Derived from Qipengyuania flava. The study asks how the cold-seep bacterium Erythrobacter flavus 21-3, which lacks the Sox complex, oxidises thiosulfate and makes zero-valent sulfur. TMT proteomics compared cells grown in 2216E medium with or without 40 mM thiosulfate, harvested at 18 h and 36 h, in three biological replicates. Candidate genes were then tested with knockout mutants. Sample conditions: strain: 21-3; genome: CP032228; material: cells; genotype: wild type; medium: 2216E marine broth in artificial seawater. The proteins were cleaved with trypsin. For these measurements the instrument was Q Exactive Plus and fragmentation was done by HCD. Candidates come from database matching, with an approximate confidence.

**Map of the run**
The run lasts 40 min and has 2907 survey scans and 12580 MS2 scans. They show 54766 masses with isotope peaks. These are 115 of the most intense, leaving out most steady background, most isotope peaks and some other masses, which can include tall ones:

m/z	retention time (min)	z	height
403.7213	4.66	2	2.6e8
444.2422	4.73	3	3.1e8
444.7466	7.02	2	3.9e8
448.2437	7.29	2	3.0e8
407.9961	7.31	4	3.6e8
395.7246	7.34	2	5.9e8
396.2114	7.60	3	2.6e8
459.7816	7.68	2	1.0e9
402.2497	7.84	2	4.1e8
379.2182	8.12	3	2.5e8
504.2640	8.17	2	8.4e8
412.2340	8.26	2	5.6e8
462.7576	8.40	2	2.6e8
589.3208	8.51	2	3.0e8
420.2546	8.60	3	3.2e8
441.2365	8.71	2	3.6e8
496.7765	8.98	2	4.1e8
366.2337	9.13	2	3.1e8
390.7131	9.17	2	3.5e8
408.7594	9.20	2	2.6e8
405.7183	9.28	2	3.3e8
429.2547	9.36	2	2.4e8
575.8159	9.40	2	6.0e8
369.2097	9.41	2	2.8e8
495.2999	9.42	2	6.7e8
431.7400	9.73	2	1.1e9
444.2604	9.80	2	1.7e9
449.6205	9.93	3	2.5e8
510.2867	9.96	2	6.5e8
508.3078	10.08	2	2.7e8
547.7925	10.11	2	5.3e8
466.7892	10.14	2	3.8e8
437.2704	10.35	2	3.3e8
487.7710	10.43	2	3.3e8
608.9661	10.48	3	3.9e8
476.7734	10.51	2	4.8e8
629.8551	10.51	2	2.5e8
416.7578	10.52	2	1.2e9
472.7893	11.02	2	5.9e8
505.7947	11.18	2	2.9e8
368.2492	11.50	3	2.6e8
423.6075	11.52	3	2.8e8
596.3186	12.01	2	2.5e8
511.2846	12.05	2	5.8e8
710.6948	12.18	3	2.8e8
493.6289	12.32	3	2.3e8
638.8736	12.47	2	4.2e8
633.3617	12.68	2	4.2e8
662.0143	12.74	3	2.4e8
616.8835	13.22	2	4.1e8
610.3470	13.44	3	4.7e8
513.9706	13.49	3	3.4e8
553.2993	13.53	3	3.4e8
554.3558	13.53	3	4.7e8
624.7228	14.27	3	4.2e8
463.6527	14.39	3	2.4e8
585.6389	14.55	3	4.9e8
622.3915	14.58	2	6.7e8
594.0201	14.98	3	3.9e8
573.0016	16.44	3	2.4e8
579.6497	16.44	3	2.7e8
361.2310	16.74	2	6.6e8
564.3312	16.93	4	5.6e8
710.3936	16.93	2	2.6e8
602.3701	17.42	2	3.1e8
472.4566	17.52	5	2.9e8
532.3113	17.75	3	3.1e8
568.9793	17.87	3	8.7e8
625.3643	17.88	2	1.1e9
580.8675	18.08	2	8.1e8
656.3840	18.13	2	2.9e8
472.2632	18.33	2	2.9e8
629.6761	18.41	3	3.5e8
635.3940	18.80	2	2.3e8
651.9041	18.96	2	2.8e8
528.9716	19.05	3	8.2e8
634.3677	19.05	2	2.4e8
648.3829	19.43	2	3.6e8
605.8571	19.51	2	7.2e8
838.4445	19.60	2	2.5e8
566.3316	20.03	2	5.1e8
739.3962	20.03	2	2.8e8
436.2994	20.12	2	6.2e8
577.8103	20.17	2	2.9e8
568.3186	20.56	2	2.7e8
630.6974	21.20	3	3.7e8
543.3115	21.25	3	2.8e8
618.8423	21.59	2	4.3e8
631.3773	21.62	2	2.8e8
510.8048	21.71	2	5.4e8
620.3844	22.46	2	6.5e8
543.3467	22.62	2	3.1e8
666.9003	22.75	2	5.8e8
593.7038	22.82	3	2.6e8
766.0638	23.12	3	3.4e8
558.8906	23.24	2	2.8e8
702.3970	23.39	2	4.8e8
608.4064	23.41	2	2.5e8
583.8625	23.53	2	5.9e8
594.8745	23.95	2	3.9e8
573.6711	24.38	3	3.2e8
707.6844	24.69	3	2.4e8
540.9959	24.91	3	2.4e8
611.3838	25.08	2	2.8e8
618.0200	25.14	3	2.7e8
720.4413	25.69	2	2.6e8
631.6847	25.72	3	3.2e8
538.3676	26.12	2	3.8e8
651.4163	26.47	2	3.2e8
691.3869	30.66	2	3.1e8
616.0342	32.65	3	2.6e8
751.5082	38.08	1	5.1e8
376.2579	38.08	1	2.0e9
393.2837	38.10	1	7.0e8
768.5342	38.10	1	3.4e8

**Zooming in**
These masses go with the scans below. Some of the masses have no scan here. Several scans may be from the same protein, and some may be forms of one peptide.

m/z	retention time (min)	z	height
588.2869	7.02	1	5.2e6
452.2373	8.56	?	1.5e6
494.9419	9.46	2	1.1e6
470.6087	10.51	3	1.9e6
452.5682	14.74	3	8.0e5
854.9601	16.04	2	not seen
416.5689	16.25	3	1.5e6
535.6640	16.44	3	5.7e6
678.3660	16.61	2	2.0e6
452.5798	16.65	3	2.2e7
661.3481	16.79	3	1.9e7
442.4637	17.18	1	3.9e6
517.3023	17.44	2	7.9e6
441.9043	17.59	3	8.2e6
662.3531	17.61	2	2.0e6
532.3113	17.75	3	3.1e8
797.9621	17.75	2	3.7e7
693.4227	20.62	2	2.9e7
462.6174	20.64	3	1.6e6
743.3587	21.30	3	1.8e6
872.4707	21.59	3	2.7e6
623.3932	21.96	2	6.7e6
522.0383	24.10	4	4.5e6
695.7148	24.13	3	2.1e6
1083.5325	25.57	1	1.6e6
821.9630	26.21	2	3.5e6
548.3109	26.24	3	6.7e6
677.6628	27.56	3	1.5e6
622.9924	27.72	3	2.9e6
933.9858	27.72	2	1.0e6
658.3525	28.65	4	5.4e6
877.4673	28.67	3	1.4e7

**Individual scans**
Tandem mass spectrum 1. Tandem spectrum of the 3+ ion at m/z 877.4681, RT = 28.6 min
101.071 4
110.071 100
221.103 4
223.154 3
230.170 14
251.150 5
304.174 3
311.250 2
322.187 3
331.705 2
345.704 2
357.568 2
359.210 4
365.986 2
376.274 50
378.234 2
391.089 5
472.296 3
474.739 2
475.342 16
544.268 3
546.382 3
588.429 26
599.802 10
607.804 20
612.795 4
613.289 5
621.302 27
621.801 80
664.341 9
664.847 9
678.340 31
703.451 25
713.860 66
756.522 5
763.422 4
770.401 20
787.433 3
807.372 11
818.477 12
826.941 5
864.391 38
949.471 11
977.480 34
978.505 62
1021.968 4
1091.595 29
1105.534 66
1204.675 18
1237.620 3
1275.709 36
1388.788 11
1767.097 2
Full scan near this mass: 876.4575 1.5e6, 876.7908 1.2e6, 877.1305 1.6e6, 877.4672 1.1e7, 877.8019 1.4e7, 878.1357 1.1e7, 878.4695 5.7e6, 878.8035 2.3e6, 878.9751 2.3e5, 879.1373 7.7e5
Proposed peptide: [+229.1629]-EFN[+0.9840]GEGIQHIALIC[+57.0215]DDLVK[+229.1629] (prob. 98%)
Ion assignments: y(1) (376.274) | y(2) (475.342) | y(3) (588.429) | y(4) (703.451) | y(5) (818.477) | y(6) (978.505) | y(7) (1091.595) | y(8) (1204.675) | y(9) (1275.709) | y(10) (1388.788) | y(11)++ (763.422) | b(1) (359.210) | b(3) (621.302) | b(5) (807.372) | b(6) (864.391) | b(7) (977.480) | b(8) (1105.534) | b(9)++ (621.801) | b(11)++ (713.860) | b(12)++ (770.401) | b(13)++ (826.941) | b(16)++ (1021.968) | b(9)-H2O++ (612.795) | b(9)-NH3++ (613.289) | HI-CO internal (223.154) | HI internal (251.150) | HIA internal (322.187) | C[+57.0215]DD internal (391.089) | Imm-Q (101.071) | Imm-H (110.071) | cleaved tag (230.170)

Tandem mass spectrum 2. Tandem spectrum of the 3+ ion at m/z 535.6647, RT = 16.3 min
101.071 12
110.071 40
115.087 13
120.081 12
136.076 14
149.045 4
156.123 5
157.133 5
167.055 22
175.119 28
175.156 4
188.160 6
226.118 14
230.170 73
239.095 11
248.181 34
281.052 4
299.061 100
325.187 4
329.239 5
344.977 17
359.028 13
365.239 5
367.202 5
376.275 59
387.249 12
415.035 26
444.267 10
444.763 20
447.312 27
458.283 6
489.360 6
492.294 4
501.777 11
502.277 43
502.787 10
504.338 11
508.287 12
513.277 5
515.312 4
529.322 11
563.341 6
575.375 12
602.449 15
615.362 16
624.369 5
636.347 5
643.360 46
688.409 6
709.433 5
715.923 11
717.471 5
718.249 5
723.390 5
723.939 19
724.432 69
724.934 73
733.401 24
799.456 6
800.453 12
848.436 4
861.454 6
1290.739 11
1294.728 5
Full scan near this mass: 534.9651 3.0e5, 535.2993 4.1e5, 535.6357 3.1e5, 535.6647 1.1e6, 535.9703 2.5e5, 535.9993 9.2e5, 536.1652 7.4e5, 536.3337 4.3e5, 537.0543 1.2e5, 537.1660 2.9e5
Proposed peptide: [+229.1629]-GEK[+229.1629]DDLLK[+229.1629] (prob. 80%); or something else (prob. 20%)
Ion assignments: y(1) (376.275) | y(2) (489.360) | y(3) (602.449) | y(4) (717.471) | b(3)++ (387.249) | b(4)++ (444.763) | b(5)++ (502.277) | b(7)++ (615.362) | cleaved tag (230.170)

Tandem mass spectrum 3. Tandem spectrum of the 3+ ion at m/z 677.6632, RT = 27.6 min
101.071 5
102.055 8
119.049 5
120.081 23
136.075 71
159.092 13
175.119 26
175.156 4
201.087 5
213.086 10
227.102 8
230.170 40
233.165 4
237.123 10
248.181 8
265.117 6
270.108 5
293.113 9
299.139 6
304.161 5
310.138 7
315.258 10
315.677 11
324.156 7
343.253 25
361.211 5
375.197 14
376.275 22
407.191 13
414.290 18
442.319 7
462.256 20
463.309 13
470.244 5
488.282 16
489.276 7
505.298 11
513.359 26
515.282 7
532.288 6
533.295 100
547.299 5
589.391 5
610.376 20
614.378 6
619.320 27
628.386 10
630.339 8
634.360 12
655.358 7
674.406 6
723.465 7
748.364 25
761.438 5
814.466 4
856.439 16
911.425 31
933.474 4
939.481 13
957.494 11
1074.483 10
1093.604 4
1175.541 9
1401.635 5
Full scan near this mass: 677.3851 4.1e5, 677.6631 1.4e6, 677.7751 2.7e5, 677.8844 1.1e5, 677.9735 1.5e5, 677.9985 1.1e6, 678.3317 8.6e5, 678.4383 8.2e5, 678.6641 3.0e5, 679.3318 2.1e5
Proposed peptide: [+229.1629]-MTAPPETYYEMLAER (prob. 99%)
Ion assignments: y(1) (175.119) | y(2) (304.161) | y(3) (375.197) | y(4) (488.282) | y(5) (619.320) | y(6) (748.364) | y(7) (911.425) | y(8) (1074.483) | y(9) (1175.541) | y(11) (1401.635) | b(1) (361.211) | b(2) (462.256) | b(3) (533.295) | b(4) (630.339) | b(6) (856.439) | b(7) (957.494) | b(3)-H2O (515.282) | b(7)-H2O (939.481) | a(3) (505.298) | AE internal (201.087) | PE internal (227.102) | TY-CO internal (237.123) | TY internal (265.117) | YE internal (293.113) | PPE internal (324.156) | Imm-E (102.055) | Imm-Y (136.075) | cleaved tag (230.170)

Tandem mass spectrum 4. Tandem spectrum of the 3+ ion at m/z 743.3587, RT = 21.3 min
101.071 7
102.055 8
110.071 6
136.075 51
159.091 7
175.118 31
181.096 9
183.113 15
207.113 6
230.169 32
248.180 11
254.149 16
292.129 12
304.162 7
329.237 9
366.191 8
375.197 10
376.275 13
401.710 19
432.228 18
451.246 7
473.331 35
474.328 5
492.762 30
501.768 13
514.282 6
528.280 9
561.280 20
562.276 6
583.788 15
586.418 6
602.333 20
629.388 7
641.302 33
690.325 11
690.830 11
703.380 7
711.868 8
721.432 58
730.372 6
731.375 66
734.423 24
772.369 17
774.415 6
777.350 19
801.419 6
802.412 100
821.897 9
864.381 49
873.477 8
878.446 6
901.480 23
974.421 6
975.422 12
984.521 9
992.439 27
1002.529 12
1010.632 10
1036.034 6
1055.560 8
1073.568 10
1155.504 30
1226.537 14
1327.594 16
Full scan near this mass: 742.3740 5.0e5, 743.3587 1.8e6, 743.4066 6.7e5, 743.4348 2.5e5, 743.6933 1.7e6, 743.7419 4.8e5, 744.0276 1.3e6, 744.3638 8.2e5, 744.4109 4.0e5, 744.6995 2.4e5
Proposed peptide: [+229.1629]-VSGEEAVTAYQSSEWAER (prob. 99%)
Ion assignments: y(1) (175.118) | y(2) (304.162) | y(3) (375.197) | y(4) (561.280) | y(5) (690.325) | y(6) (777.350) | y(7) (864.381) | y(8) (992.439) | y(9) (1155.504) | y(10) (1226.537) | y(11) (1327.594) | b(1) (329.237) | b(4) (602.333) | b(5) (731.375) | b(6) (802.412) | b(7) (901.480) | b(8) (1002.529) | b(9) (1073.568) | y(8)-H2O (974.421) | y(8)-NH3 (975.422) | b(8)-H2O (984.521) | b(9)-H2O (1055.560) | a(5) (703.380) | a(6) (774.415) | YQ internal (292.129) | Imm-Q (101.071) | Imm-E (102.055) | Imm-Y (136.075) | Imm-W (159.091) | cleaved tag (230.169)

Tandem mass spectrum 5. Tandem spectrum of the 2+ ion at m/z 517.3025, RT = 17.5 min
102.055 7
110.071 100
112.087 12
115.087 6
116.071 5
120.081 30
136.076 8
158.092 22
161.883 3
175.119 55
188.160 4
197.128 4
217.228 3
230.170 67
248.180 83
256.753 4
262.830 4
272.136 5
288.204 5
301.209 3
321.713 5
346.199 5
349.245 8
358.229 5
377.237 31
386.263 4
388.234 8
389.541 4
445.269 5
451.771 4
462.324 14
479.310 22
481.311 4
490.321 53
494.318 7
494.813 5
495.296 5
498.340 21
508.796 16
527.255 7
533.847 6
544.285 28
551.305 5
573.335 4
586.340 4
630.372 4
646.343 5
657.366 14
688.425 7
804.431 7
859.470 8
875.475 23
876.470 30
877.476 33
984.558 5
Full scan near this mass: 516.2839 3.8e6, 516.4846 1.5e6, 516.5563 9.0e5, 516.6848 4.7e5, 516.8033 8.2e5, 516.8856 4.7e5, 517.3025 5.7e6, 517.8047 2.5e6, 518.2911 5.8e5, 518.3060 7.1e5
Proposed peptide: [+229.1629]-FLPTGNR (prob. 35%); or something else (prob. 65%)
Ion assignments: y(1) (175.119) | y(5) (544.285) | y(6) (657.366) | b(1) (377.237) | b(2) (490.321) | b(4) (688.425) | y(1)-NH3 (158.092) | y(2)-NH3 (272.136) | y(5)-NH3 (527.255) | a(1) (349.245) | a(2) (462.324) | p-NH3++ (508.796) | Imm-R-NH3 (112.087) | Imm-F (120.081) | cleaved tag (230.170)

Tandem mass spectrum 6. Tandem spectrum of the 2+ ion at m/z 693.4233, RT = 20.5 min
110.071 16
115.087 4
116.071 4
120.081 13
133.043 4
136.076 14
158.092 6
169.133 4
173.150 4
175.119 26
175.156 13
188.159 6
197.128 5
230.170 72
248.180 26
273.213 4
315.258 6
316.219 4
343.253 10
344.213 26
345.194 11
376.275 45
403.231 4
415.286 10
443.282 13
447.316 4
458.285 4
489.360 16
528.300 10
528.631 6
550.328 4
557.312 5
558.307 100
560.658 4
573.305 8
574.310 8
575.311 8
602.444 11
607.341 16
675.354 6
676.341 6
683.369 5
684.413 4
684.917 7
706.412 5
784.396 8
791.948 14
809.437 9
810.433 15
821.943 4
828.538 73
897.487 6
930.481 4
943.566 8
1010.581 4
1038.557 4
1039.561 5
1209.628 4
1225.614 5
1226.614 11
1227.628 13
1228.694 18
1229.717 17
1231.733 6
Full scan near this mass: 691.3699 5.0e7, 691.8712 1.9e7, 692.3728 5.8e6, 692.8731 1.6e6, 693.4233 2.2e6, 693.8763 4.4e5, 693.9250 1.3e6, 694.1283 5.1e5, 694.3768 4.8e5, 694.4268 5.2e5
Proposed peptide: [+229.1629]-NVDPELLK[+229.1629] (prob. 99%)
Ion assignments: y(1) (376.275) | y(2) (489.360) | y(3) (602.444) | y(5) (828.538) | y(6) (943.566) | b(1) (344.213) | b(2) (443.282) | b(3) (558.307) | b(5) (784.396) | b(6) (897.487) | b(7) (1010.581) | a(1) (316.219) | a(2) (415.286) | p-H2O++ (684.413) | p-NH3++ (684.917) | cleaved tag (230.170)

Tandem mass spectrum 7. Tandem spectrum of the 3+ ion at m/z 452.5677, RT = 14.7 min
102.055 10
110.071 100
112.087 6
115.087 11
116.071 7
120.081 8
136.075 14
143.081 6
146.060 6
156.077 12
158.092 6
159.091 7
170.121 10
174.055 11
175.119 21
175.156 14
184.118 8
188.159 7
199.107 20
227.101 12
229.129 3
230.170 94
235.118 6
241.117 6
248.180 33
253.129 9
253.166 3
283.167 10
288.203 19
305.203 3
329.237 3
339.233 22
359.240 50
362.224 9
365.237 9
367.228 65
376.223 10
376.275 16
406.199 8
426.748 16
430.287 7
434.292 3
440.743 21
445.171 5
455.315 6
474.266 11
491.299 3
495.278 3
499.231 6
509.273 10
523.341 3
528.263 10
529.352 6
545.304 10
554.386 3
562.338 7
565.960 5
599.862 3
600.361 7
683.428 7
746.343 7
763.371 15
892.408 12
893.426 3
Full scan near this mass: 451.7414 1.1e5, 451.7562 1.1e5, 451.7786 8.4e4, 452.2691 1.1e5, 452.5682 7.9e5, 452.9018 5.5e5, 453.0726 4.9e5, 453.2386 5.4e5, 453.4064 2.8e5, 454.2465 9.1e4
Proposed peptide: [+229.1629]-HPEW[+31.9898]ADLRA (prob. 90%)
Ion assignments: y(3) (359.240) | y(4) (474.266) | y(5) (545.304) | y(6) (763.371) | y(7) (892.408) | b(1) (367.228) | b(1)++ (184.118) | b(4)++ (406.199) | b(6)++ (499.231) | y(2)-NH3 (229.129) | y(6)-NH3 (746.343) | a(1) (339.233) | PEW[+31.9898] internal (445.171) | Imm-E (102.055) | Imm-H (110.071) | Imm-R-NH3 (112.087) | Imm-W (159.091) | cleaved tag (230.170)

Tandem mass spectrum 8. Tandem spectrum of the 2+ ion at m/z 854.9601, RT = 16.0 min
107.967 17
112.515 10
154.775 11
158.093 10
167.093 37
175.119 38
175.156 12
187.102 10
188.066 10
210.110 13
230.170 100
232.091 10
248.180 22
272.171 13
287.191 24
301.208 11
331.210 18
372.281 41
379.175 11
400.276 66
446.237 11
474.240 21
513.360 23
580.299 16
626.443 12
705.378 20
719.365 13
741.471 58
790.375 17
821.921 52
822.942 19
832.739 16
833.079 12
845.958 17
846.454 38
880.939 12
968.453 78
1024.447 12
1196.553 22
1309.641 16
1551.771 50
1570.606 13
Proposed peptide: [+229.1629]-GILLDGTTEGGH[+57.0215]PR (prob. 70%); or something else (prob. 30%)
Ion assignments: y(1) (175.119) | y(2) (272.171) | y(5) (580.299) | y(9) (968.453) | y(11) (1196.553) | y(12) (1309.641) | b(1) (287.191) | b(2) (400.276) | b(3) (513.360) | b(4) (626.443) | b(5) (741.471) | y(1)-NH3 (158.093) | a(2) (372.281) | p-H2O++ (845.958) | p-NH3++ (846.454) | cleaved tag (230.170)

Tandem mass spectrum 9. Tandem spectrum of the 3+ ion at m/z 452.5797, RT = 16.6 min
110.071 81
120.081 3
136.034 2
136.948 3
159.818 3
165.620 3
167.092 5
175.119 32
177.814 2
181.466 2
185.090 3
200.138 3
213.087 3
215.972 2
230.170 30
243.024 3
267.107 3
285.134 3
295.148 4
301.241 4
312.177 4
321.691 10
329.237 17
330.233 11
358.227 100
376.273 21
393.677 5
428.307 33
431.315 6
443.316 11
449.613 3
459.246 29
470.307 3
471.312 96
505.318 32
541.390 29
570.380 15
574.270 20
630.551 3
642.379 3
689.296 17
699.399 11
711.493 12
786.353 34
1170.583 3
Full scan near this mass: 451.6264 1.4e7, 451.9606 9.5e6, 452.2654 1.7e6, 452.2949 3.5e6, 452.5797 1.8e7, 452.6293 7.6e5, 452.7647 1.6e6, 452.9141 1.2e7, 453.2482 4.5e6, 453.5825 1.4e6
Proposed peptide: [+229.1629]-QLVPDDFHR (prob. 99%)
Ion assignments: y(1) (175.119) | y(2) (312.177) | y(3) (459.246) | y(4) (574.270) | y(5) (689.296) | y(6) (786.353) | y(6)++ (393.677) | b(1) (358.227) | b(2) (471.312) | b(3) (570.380) | y(2)-NH3 (295.148) | a(1) (330.233) | a(2) (443.316) | PD-CO internal (185.090) | PD internal (213.087) | FH internal (285.134) | Imm-H (110.071) | Imm-F (120.081) | cleaved tag (230.170)
Likely interfering peptide: [+229.1629]-VVLIGHEK[+229.1629] (3+), giving y(1) (376.273) | b(2) (428.307) | y(2) (505.318) | b(3) (541.390) | y(3) (642.379) | y(4) (699.399) | b(5) (711.493)

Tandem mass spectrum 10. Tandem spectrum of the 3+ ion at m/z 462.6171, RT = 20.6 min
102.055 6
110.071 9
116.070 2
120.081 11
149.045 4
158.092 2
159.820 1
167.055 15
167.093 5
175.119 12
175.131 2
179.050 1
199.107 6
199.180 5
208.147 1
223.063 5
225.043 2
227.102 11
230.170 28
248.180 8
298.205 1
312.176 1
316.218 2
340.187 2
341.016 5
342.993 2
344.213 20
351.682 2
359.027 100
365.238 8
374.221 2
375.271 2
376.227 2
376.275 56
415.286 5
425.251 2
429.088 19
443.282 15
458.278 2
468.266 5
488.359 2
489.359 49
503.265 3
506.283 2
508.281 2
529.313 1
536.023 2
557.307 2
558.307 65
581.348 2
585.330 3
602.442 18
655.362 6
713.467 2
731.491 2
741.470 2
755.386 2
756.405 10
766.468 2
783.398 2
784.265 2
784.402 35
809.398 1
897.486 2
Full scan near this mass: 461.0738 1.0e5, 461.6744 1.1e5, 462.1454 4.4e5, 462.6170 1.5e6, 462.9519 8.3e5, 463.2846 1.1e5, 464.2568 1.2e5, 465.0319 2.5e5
Same neutral mass as scan 6, at another charge and at about the same time. Shared peaks include scan 6's b(1), b(2), b(3), b(5), b(6), y(1), y(2) and y(3).
Proposed peptide: [+229.1629]-NVDPELLK[+229.1629] (prob. 99%)
Ion assignments: y(1) (376.275) | y(2) (489.359) | y(3) (602.442) | y(4) (731.491) | b(1) (344.213) | b(2) (443.282) | b(3) (558.307) | b(4) (655.362) | b(5) (784.402) | b(6) (897.486) | a(1) (316.218) | a(2) (415.286) | a(5) (756.405) | PE-CO internal (199.107) | PE internal (227.102) | PEL internal (340.187) | Imm-E (102.055) | cleaved tag (230.170)

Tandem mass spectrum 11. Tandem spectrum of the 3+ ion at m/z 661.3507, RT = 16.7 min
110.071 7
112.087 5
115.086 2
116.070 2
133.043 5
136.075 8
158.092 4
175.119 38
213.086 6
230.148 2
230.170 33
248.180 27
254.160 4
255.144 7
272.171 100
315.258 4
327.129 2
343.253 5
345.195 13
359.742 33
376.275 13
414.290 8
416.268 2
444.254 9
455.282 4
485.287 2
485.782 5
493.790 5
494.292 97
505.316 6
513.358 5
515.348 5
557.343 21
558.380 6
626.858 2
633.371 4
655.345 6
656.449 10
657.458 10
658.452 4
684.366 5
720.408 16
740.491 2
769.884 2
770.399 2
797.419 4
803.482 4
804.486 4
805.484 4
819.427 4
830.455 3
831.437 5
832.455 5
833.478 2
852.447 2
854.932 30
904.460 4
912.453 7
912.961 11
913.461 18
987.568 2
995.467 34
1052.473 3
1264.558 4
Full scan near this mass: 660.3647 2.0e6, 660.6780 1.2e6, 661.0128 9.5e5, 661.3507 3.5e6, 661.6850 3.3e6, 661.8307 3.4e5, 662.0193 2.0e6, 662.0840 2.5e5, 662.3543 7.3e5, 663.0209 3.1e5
Proposed peptide: [+229.1629]-DVLYC[+57.0215]DGPDSVK[+229.1629]R (prob. 99%)
Ion assignments: y(1) (175.119) | y(4)++ (359.742) | y(7) (987.568) | y(7)++ (494.292) | y(11)++ (769.884) | y(12)++ (819.427) | b(1) (345.195) | b(2) (444.254) | b(3) (557.343) | b(4) (720.408) | b(6) (995.467) | b(7) (1052.473) | b(9) (1264.558) | b(12)++ (904.460) | y(1)-NH3 (158.092) | y(2)-NH3 (515.348) | y(7)-H2O++ (485.287) | y(7)-NH3++ (485.782) | a(2) (416.268) | p-H2O+++ (655.345) | PD internal (213.086) | Imm-R-NH3 (112.087) | Imm-C(cam) (133.043) | Imm-Y (136.075) | cleaved tag (230.170)

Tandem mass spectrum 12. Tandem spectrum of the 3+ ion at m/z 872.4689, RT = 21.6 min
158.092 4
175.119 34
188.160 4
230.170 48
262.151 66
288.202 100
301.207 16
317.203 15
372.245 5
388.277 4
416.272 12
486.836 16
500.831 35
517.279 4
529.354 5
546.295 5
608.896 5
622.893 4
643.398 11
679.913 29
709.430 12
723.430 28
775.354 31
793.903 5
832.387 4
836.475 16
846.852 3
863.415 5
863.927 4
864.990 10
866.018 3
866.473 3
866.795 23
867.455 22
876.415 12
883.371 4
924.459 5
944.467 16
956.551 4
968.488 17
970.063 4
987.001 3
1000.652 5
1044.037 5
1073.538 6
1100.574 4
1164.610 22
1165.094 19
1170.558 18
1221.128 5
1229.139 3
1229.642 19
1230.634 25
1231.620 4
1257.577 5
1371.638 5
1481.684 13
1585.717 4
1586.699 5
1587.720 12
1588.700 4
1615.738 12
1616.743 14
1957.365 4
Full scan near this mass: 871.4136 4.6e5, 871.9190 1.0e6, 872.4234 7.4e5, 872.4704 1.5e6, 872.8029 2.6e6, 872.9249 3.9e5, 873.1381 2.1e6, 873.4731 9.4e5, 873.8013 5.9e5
Proposed peptide: [+229.1629]-SVINK[+229.1629]PFNSPEGPIC[+57.0215]NDLR (prob. 99%)
Ion assignments: y(1) (175.119) | y(2) (288.202) | y(4) (517.279) | y(8) (944.467) | y(10) (1170.558) | y(11) (1257.577) | y(12) (1371.638) | y(14) (1615.738) | y(15)++ (987.001) | y(16)++ (1044.037) | y(17)++ (1100.574) | b(1) (317.203) | b(2) (416.272) | b(3) (529.354) | b(4) (643.398) | b(5) (1000.652) | b(5)++ (500.831) | b(7)++ (622.893) | b(8)++ (679.913) | b(9)++ (723.430) | b(11)++ (836.475) | b(12)++ (864.990) | b(14)++ (970.063) | b(17)++ (1164.610) | b(18)++ (1221.128) | y(1)-NH3 (158.092) | a(2) (388.277) | p-H2O+++ (866.473) | p-NH3+++ (866.795) | cleaved tag (230.170) | y(14) M+1 (1616.743)

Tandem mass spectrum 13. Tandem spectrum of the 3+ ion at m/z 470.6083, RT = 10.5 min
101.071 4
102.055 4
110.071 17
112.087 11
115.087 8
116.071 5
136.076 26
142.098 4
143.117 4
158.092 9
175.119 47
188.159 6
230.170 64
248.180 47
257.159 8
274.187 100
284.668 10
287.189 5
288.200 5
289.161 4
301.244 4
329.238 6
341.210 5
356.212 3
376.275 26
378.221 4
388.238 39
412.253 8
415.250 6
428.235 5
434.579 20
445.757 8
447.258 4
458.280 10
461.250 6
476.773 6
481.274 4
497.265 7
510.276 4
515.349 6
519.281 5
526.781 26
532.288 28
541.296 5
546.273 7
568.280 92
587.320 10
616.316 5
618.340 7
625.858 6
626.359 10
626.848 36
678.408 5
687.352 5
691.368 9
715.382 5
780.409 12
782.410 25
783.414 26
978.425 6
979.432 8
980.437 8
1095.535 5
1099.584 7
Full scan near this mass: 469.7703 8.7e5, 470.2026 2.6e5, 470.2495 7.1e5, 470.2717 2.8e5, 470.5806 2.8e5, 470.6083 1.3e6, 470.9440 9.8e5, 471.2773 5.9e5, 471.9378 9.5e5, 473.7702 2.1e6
Proposed peptide: [+229.1629]-VEEQYRK[+229.1629] (prob. 98%)
Ion assignments: y(1) (376.275) | y(4)++ (412.253) | y(5)++ (476.773) | y(6)++ (541.296) | b(1) (329.238) | b(2) (458.280) | b(3) (587.320) | b(4) (715.382) | y(2)-NH3 (515.349) | y(3)-NH3 (678.408) | y(6)-H2O++ (532.288) | a(1) (301.244) | Imm-Q (101.071) | Imm-E (102.055) | Imm-R-NH3 (112.087) | Imm-Y (136.076) | cleaved tag (230.170)

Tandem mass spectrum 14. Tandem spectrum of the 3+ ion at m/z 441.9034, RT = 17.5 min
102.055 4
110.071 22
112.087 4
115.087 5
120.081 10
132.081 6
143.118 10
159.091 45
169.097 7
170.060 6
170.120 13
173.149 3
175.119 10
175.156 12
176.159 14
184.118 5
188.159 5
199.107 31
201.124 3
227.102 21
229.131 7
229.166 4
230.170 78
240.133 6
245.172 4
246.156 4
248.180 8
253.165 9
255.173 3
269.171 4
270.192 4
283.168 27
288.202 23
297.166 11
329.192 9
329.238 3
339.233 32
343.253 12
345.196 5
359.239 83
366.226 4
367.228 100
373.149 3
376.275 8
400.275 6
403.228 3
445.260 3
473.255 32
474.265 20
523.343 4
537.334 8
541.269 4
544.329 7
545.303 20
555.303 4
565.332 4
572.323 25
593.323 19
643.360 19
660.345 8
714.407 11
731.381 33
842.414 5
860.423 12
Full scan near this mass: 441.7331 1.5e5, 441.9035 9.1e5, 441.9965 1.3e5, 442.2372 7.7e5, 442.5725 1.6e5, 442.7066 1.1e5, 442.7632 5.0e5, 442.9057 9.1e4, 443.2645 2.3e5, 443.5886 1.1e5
Compared with scan 7, the neutral mass is about 31.99 Da lighter. The peaks in common include that scan's b(1), b(1)++, y(3), y(4) and y(5). Moved by the same mass: scan 7's y(6) to 731.381, y(7) to 860.423.
Proposed peptide: [+229.1629]-HPEWADLRA (prob. 99%)
Ion assignments: y(2) (246.156) | y(3) (359.239) | y(4) (474.265) | y(5) (545.303) | y(6) (731.381) | y(7) (860.423) | b(1) (367.228) | b(1)++ (184.118) | b(3) (593.323) | b(3)++ (297.166) | y(2)-NH3 (229.131) | y(7)-H2O (842.414) | a(1) (339.233) | a(3) (565.332) | PE-CO internal (199.107) | PE internal (227.102) | LR internal (270.192) | WAD internal (373.149) | Imm-E (102.055) | Imm-H (110.071) | Imm-R-NH3 (112.087) | Imm-W (159.091) | cleaved tag (230.170)

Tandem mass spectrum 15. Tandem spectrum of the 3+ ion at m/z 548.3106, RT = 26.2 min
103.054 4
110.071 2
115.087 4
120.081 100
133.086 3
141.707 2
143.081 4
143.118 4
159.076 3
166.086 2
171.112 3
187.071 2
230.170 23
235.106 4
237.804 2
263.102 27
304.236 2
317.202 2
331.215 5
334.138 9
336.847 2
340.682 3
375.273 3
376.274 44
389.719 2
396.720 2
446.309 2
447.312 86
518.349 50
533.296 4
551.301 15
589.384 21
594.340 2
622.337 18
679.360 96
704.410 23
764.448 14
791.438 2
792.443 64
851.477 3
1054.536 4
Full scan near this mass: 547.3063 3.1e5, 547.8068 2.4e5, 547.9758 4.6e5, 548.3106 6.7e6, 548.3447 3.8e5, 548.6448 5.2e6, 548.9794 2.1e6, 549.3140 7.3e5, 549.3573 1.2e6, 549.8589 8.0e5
Proposed peptide: [+229.1629]-SFSAGLFDAAAK[+229.1629] (prob. 99%)
Ion assignments: y(1) (376.274) | y(2) (447.312) | y(3) (518.349) | y(4) (589.384) | y(5) (704.410) | y(6) (851.477) | b(1) (317.202) | b(3) (551.301) | b(4) (622.337) | b(5) (679.360) | b(6) (792.443) | b(8) (1054.536) | b(3)-H2O (533.296) | a(4) (594.340) | a(6) (764.448) | AA-CO internal (115.087) | AA internal (143.081) | GL-CO internal (143.118) | SA internal (159.076) | GL internal (171.112) | DA internal (187.071) | FS internal (235.106) | FD internal (263.102) | FDA internal (334.138) | Imm-F (120.081) | cleaved tag (230.170)

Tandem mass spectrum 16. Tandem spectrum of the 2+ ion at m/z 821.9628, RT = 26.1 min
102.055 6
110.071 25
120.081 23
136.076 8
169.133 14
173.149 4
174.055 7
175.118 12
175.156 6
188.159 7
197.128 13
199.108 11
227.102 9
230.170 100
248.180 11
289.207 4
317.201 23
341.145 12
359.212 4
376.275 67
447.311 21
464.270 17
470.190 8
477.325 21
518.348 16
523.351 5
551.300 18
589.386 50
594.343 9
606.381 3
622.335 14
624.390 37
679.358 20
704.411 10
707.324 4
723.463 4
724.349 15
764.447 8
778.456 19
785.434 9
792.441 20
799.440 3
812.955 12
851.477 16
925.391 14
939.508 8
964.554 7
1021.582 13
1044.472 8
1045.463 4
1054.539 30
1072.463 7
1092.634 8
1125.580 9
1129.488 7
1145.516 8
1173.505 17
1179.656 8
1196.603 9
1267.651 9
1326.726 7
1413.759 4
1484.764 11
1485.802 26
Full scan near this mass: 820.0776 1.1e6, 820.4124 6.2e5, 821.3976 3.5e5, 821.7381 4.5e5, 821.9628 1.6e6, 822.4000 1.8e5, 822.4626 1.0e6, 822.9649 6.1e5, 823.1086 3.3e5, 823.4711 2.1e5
The same neutral mass as scan 15, at another charge and at about the same time. Shared peaks include scan 15's b(6), b(8), y(1), y(2), y(3), y(4), y(5) and y(6).
Proposed peptide: [+229.1629]-SFSAGLFDAAAK[+229.1629] (prob. 99%)
Ion assignments: y(1) (376.275) | y(2) (447.311) | y(3) (518.348) | y(4) (589.386) | y(5) (704.411) | y(6) (851.477) | y(7) (964.554) | y(8) (1021.582) | y(9) (1092.634) | y(10) (1179.656) | y(11) (1326.726) | b(1) (317.201) | b(2) (464.270) | b(3) (551.300) | b(4) (622.335) | b(5) (679.358) | b(6) (792.441) | b(7) (939.508) | b(8) (1054.539) | b(9) (1125.580) | b(10) (1196.603) | b(11) (1267.651) | a(1) (289.207) | a(4) (594.343) | a(6) (764.447) | p-H2O++ (812.955) | Imm-F (120.081) | cleaved tag (230.170)

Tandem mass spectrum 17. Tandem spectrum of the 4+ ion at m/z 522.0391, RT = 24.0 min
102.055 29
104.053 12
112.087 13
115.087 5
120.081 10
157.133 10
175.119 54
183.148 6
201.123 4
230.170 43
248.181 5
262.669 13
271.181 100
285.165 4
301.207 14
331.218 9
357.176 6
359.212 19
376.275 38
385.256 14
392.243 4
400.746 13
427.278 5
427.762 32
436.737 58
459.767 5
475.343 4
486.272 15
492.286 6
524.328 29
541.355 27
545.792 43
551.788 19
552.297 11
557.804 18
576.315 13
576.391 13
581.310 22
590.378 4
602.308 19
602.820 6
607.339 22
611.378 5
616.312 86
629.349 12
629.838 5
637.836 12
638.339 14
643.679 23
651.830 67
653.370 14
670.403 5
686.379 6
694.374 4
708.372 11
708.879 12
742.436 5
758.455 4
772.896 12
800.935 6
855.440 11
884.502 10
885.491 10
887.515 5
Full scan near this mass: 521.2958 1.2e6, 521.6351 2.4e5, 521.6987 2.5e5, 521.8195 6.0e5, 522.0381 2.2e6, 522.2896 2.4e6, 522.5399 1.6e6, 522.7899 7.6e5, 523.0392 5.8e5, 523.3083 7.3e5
Proposed peptide: [+229.1629]-ELREDVMEAIEPLRR (prob. 99%)
Ion assignments: y(1) (175.119) | y(2) (331.218) | y(4) (541.355) | y(4)++ (271.181) | y(5) (670.403) | y(6)++ (392.243) | y(7)++ (427.762) | y(8)++ (492.286) | y(9)++ (557.804) | y(10)++ (607.339) | y(14)+++ (576.315) | b(1) (359.212) | b(5)++ (436.737) | b(6)++ (486.272) | b(7)++ (551.788) | b(8)++ (616.312) | b(9)++ (651.830) | b(10)++ (708.372) | b(11)++ (772.896) | y(3)-NH3 (427.278) | y(4)-NH3 (524.328) | y(4)-NH3++ (262.669) | y(5)-NH3 (653.370) | b(3)-NH3 (611.378) | b(5)-NH3 (855.440) | Imm-E (102.055) | Imm-M (104.053) | Imm-R-NH3 (112.087) | cleaved tag (230.170) | b(10)++ M+1 (708.879)

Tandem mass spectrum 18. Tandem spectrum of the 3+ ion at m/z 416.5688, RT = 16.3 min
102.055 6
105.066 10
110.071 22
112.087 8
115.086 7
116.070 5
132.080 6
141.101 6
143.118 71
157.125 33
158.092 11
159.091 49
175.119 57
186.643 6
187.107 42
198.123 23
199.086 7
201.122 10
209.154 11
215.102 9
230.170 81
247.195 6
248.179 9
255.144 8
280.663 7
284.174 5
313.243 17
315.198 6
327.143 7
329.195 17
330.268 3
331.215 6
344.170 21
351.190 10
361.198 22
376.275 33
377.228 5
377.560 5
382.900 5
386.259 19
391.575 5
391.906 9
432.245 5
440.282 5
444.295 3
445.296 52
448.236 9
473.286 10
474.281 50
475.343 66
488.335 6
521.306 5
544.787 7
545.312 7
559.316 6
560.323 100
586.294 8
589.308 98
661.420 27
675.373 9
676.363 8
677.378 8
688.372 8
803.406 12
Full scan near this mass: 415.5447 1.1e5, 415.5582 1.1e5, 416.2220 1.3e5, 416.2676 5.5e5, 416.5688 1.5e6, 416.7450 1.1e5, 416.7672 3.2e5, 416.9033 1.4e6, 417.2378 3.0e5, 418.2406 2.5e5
Proposed peptide: SK[+229.1629]DVDLWR (prob. 99%)
Ion assignments: y(1) (175.119) | y(2) (361.198) | y(3) (474.281) | y(4) (589.308) | y(5) (688.372) | y(6) (803.406) | b(2) (445.296) | b(3) (560.323) | b(3)++ (280.663) | y(1)-NH3 (158.092) | y(2)-NH3 (344.170) | Imm-R-NH3 (112.087) | Imm-W (159.091) | cleaved tag (230.170)

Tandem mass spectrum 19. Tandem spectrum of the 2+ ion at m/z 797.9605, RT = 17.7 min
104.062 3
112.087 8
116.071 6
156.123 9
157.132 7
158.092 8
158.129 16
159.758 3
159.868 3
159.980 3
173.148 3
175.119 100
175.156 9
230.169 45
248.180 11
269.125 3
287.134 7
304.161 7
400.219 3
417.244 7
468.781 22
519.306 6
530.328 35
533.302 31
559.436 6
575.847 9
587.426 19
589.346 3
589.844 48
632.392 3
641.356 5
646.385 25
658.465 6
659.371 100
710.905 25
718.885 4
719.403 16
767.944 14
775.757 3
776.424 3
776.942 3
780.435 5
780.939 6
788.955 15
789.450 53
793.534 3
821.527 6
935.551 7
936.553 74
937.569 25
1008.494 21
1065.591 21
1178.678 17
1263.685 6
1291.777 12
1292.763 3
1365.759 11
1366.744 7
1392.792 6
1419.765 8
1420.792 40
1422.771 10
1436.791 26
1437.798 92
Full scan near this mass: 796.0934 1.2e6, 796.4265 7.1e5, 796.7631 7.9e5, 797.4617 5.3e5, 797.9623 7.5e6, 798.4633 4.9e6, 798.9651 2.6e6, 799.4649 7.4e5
Proposed peptide: [+229.1629]-K[+229.1629]AYDELIER (prob. 99%)
Ion assignments: y(1) (175.119) | y(2) (304.161) | y(3) (417.244) | y(4) (530.328) | y(5) (659.371) | y(8) (1008.494) | b(1) (587.426) | b(2) (658.465) | b(3) (821.527) | b(4) (936.553) | b(4)++ (468.781) | b(5) (1065.591) | b(5)++ (533.302) | b(6) (1178.678) | b(6)++ (589.844) | b(7)++ (646.385) | b(8)++ (710.905) | y(1)-NH3 (158.092) | y(2)-NH3 (287.134) | y(3)-NH3 (400.219) | y(5)-H2O (641.356) | a(1) (559.436) | a(3) (793.534) | p-H2O++ (788.955) | p-NH3++ (789.450) | Imm-R-NH3 (112.087) | cleaved tag (230.169)

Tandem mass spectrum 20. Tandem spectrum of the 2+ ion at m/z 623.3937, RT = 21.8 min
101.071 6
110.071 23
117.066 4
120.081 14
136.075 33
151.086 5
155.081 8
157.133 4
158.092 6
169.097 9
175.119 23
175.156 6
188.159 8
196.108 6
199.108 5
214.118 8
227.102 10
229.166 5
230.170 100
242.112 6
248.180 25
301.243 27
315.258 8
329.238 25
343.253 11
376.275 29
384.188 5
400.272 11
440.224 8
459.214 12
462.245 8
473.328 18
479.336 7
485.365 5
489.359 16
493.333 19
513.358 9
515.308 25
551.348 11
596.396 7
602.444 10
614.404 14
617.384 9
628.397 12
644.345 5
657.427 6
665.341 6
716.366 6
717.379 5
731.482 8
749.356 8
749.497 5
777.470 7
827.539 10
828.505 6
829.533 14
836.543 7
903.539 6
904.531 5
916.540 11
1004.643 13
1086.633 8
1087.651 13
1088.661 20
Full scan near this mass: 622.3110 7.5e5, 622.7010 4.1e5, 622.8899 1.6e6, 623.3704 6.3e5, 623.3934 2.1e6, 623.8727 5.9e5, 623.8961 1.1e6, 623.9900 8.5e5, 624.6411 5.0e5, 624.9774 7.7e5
Proposed peptide: [+229.1629]-IGDEILK[+229.1629] (prob. 99%)
Ion assignments: y(1) (376.275) | y(2) (489.359) | y(3) (602.444) | y(4) (731.482) | y(6) (903.539) | b(1) (343.253) | b(2) (400.272) | b(3) (515.308) | b(4) (644.345) | y(5)-H2O (828.505) | a(1) (315.258) | cleaved tag (230.170)

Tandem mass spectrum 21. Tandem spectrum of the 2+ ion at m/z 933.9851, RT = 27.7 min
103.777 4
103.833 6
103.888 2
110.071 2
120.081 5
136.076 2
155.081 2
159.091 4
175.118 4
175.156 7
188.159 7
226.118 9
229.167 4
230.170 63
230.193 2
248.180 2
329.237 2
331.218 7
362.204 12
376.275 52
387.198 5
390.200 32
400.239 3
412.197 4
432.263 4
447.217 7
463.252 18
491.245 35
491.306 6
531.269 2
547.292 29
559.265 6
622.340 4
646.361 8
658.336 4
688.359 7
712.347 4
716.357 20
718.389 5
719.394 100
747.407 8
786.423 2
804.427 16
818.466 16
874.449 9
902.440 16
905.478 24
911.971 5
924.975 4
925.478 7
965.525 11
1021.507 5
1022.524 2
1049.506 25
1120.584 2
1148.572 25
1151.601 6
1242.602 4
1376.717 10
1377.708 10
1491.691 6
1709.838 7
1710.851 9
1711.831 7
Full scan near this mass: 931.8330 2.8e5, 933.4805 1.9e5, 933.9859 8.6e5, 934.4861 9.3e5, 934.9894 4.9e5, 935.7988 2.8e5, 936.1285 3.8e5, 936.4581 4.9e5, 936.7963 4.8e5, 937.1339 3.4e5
Proposed peptide: [+229.1629]-C[+57.0215]TPQWFVPMDK[+229.1629] (prob. 99%)
Ion assignments: y(1) (376.275) | y(2) (491.306) | y(3) (622.340) | y(4) (719.394) | y(5) (818.466) | y(6) (965.525) | y(7) (1151.601) | y(9) (1376.717) | b(1) (390.200) | b(2) (491.245) | b(4) (716.357) | b(5) (902.440) | b(6) (1049.506) | b(7) (1148.572) | b(10) (1491.691) | a(1) (362.204) | a(2) (463.252) | a(4) (688.359) | a(6) (1021.507) | a(7) (1120.584) | p-H2O++ (924.975) | p-NH3++ (925.478) | PQ internal (226.118) | PQW internal (412.197) | PQWF internal (559.265) | PQWFV internal (658.336) | Imm-F (120.081) | Imm-W (159.091) | cleaved tag (230.170)

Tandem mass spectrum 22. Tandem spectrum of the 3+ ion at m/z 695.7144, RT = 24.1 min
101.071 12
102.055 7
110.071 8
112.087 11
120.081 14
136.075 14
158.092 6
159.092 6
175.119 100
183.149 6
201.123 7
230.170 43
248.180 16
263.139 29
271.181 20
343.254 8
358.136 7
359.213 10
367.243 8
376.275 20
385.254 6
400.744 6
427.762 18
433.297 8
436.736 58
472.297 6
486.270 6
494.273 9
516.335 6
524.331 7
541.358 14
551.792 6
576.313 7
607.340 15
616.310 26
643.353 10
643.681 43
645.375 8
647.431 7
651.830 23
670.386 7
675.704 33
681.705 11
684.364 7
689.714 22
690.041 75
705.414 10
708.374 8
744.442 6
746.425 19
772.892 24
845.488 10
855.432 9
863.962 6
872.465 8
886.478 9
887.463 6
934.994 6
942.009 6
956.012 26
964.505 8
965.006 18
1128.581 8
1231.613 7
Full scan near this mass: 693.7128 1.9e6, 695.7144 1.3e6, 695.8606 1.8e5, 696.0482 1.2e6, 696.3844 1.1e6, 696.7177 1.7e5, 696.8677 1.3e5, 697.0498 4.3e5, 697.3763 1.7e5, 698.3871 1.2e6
Same neutral mass as scan 17, in a different charge state and at about the same time. Shared peaks include scan 17's b(10)++, b(11)++, y(1), y(4), y(4)++, y(7)++, y(10)++ and y(14)+++.
Proposed peptide: [+229.1629]-ELREDVMEAIEPLRR (prob. 99%)
Ion assignments: y(1) (175.119) | y(4) (541.358) | y(4)++ (271.181) | y(7)++ (427.762) | y(10)++ (607.340) | y(14)++ (863.962) | y(14)+++ (576.313) | b(1) (359.213) | b(2) (472.297) | b(5) (872.465) | b(5)++ (436.736) | b(6)++ (486.270) | b(7)++ (551.792) | b(8) (1231.613) | b(8)++ (616.310) | b(9)++ (651.830) | b(10)++ (708.374) | b(11)++ (772.892) | b(14)++ (956.012) | y(1)-NH3 (158.092) | y(4)-NH3 (524.331) | b(5)-NH3 (855.432) | p-H2O+++ (689.714) | p-NH3+++ (690.041) | PLR internal (367.243) | Imm-E (102.055) | Imm-R-NH3 (112.087) | cleaved tag (230.170)

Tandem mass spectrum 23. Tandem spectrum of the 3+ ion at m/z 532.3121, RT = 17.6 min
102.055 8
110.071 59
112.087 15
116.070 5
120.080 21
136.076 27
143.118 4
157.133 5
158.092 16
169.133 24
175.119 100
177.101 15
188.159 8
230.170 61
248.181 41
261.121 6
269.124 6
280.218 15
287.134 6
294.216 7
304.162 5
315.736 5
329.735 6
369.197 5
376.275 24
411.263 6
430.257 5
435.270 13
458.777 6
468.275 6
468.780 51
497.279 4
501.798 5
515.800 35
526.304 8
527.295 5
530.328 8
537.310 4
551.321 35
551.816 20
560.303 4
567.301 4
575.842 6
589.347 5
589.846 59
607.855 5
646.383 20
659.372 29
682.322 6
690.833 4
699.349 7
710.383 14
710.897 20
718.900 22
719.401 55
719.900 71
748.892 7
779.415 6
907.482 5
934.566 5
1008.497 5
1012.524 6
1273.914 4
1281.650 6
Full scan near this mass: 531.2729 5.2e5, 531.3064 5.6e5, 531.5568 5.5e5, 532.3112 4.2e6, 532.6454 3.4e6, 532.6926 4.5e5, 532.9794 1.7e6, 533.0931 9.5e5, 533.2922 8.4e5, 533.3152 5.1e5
The same neutral mass as scan 19, at another charge and at about the same time. The peaks in common include that scan's b(6)++, b(7)++, b(8)++, y(1), y(2), y(4), y(5) and y(8).
Proposed peptide: [+229.1629]-K[+229.1629]AYDELIER (prob. 99%)
Ion assignments: y(1) (175.119) | y(2) (304.162) | y(4) (530.328) | y(5) (659.372) | y(8) (1008.497) | b(1)++ (294.216) | b(2)++ (329.735) | b(3)++ (411.263) | b(4)++ (468.780) | b(6)++ (589.846) | b(7)++ (646.383) | b(8)++ (710.897) | y(1)-NH3 (158.092) | y(2)-NH3 (287.134) | p-H2O+++ (526.304) | Imm-E (102.055) | Imm-R-NH3 (112.087) | Imm-Y (136.076) | cleaved tag (230.170)

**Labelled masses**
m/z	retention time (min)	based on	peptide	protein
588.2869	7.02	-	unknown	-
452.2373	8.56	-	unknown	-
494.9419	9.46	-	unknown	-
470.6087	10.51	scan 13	[+229.1629]-VEEQYRK[+229.1629]	ileS
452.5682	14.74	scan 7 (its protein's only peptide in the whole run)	[+229.1629]-HPEW[+31.9898]ADLRA	N-acetyltransferase (A0A222ESA7) (rests on one peptide)
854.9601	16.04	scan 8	[+229.1629]-GILLDGTTEGGH[+57.0215]PR (uncertain)	hppD, if the peptide is right
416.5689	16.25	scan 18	SK[+229.1629]DVDLWR	hppD
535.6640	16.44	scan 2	[+229.1629]-GEK[+229.1629]DDLLK[+229.1629] (uncertain)	parC, if the peptide is right
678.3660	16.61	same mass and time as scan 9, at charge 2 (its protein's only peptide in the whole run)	[+229.1629]-QLVPDDFHR	protein-tyrosine-phosphatase (A0A5P6NE99) (rests on one peptide)
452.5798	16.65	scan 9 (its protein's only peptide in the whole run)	[+229.1629]-QLVPDDFHR	protein-tyrosine-phosphatase (A0A5P6NE99) (rests on one peptide)
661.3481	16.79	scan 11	[+229.1629]-DVLYC[+57.0215]DGPDSVK[+229.1629]R	ileS
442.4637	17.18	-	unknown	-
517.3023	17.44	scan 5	[+229.1629]-FLPTGNR (only a guess)	Aldehyde-activating protein (A0A3T1CHM6), if the peptide is right
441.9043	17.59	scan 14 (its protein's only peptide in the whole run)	[+229.1629]-HPEWADLRA	N-acetyltransferase (A0A222ESA7) (rests on one peptide)
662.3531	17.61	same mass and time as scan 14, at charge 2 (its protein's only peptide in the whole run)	[+229.1629]-HPEWADLRA	N-acetyltransferase (A0A222ESA7) (rests on one peptide)
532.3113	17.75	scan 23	[+229.1629]-K[+229.1629]AYDELIER	hppD
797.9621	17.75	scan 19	[+229.1629]-K[+229.1629]AYDELIER	hppD
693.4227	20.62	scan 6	[+229.1629]-NVDPELLK[+229.1629]	parC
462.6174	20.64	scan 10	[+229.1629]-NVDPELLK[+229.1629]	parC
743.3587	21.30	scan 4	[+229.1629]-VSGEEAVTAYQSSEWAER	Aldehyde-activating protein (A0A3T1CHM6)
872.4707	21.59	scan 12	[+229.1629]-SVINK[+229.1629]PFNSPEGPIC[+57.0215]NDLR	ileS
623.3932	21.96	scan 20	[+229.1629]-IGDEILK[+229.1629]	ileS
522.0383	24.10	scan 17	[+229.1629]-ELREDVMEAIEPLRR	ileS
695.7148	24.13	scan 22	[+229.1629]-ELREDVMEAIEPLRR	ileS
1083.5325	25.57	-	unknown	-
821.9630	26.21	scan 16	[+229.1629]-SFSAGLFDAAAK[+229.1629]	Aldehyde-activating protein (A0A3T1CHM6)
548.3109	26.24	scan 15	[+229.1629]-SFSAGLFDAAAK[+229.1629]	Aldehyde-activating protein (A0A3T1CHM6)
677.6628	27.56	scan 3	[+229.1629]-MTAPPETYYEMLAER	hppD
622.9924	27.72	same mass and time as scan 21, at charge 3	[+229.1629]-C[+57.0215]TPQWFVPMDK[+229.1629]	ileS
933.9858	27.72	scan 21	[+229.1629]-C[+57.0215]TPQWFVPMDK[+229.1629]	ileS
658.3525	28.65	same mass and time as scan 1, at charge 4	[+229.1629]-EFN[+0.9840]GEGIQHIALIC[+57.0215]DDLVK[+229.1629]	hppD
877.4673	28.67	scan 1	[+229.1629]-EFN[+0.9840]GEGIQHIALIC[+57.0215]DDLVK[+229.1629]	hppD

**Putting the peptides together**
- Scans 1, 3, 18, 19 and 23: 4 peptides of 4-hydroxyphenylpyruvate dioxygenase (hppD, A0A5P6NCY2, Qipengyuania flava). These scans cover residues 44-51, 90-98, 237-255 and 268-282 of its 373 residues. Scan 8 may belong here too.
- Scans 4, 15 and 16: 2 peptides of Aldehyde-activating protein (EKJ_13280, A0A3T1CHM6, Qipengyuania flava). These scans cover residues 53-70 and 91-102 of its 144 residues. Scan 5 may belong here too.
- Scans 11, 12, 13, 17, 20, 21 and 22: 6 peptides of Isoleucine--tRNA ligase (ileS, A0A3T1CEP5, Qipengyuania flava). These scans cover residues 109-115, 407-425, 455-465, 685-691, 776-788 and 851-865 of its 951 residues.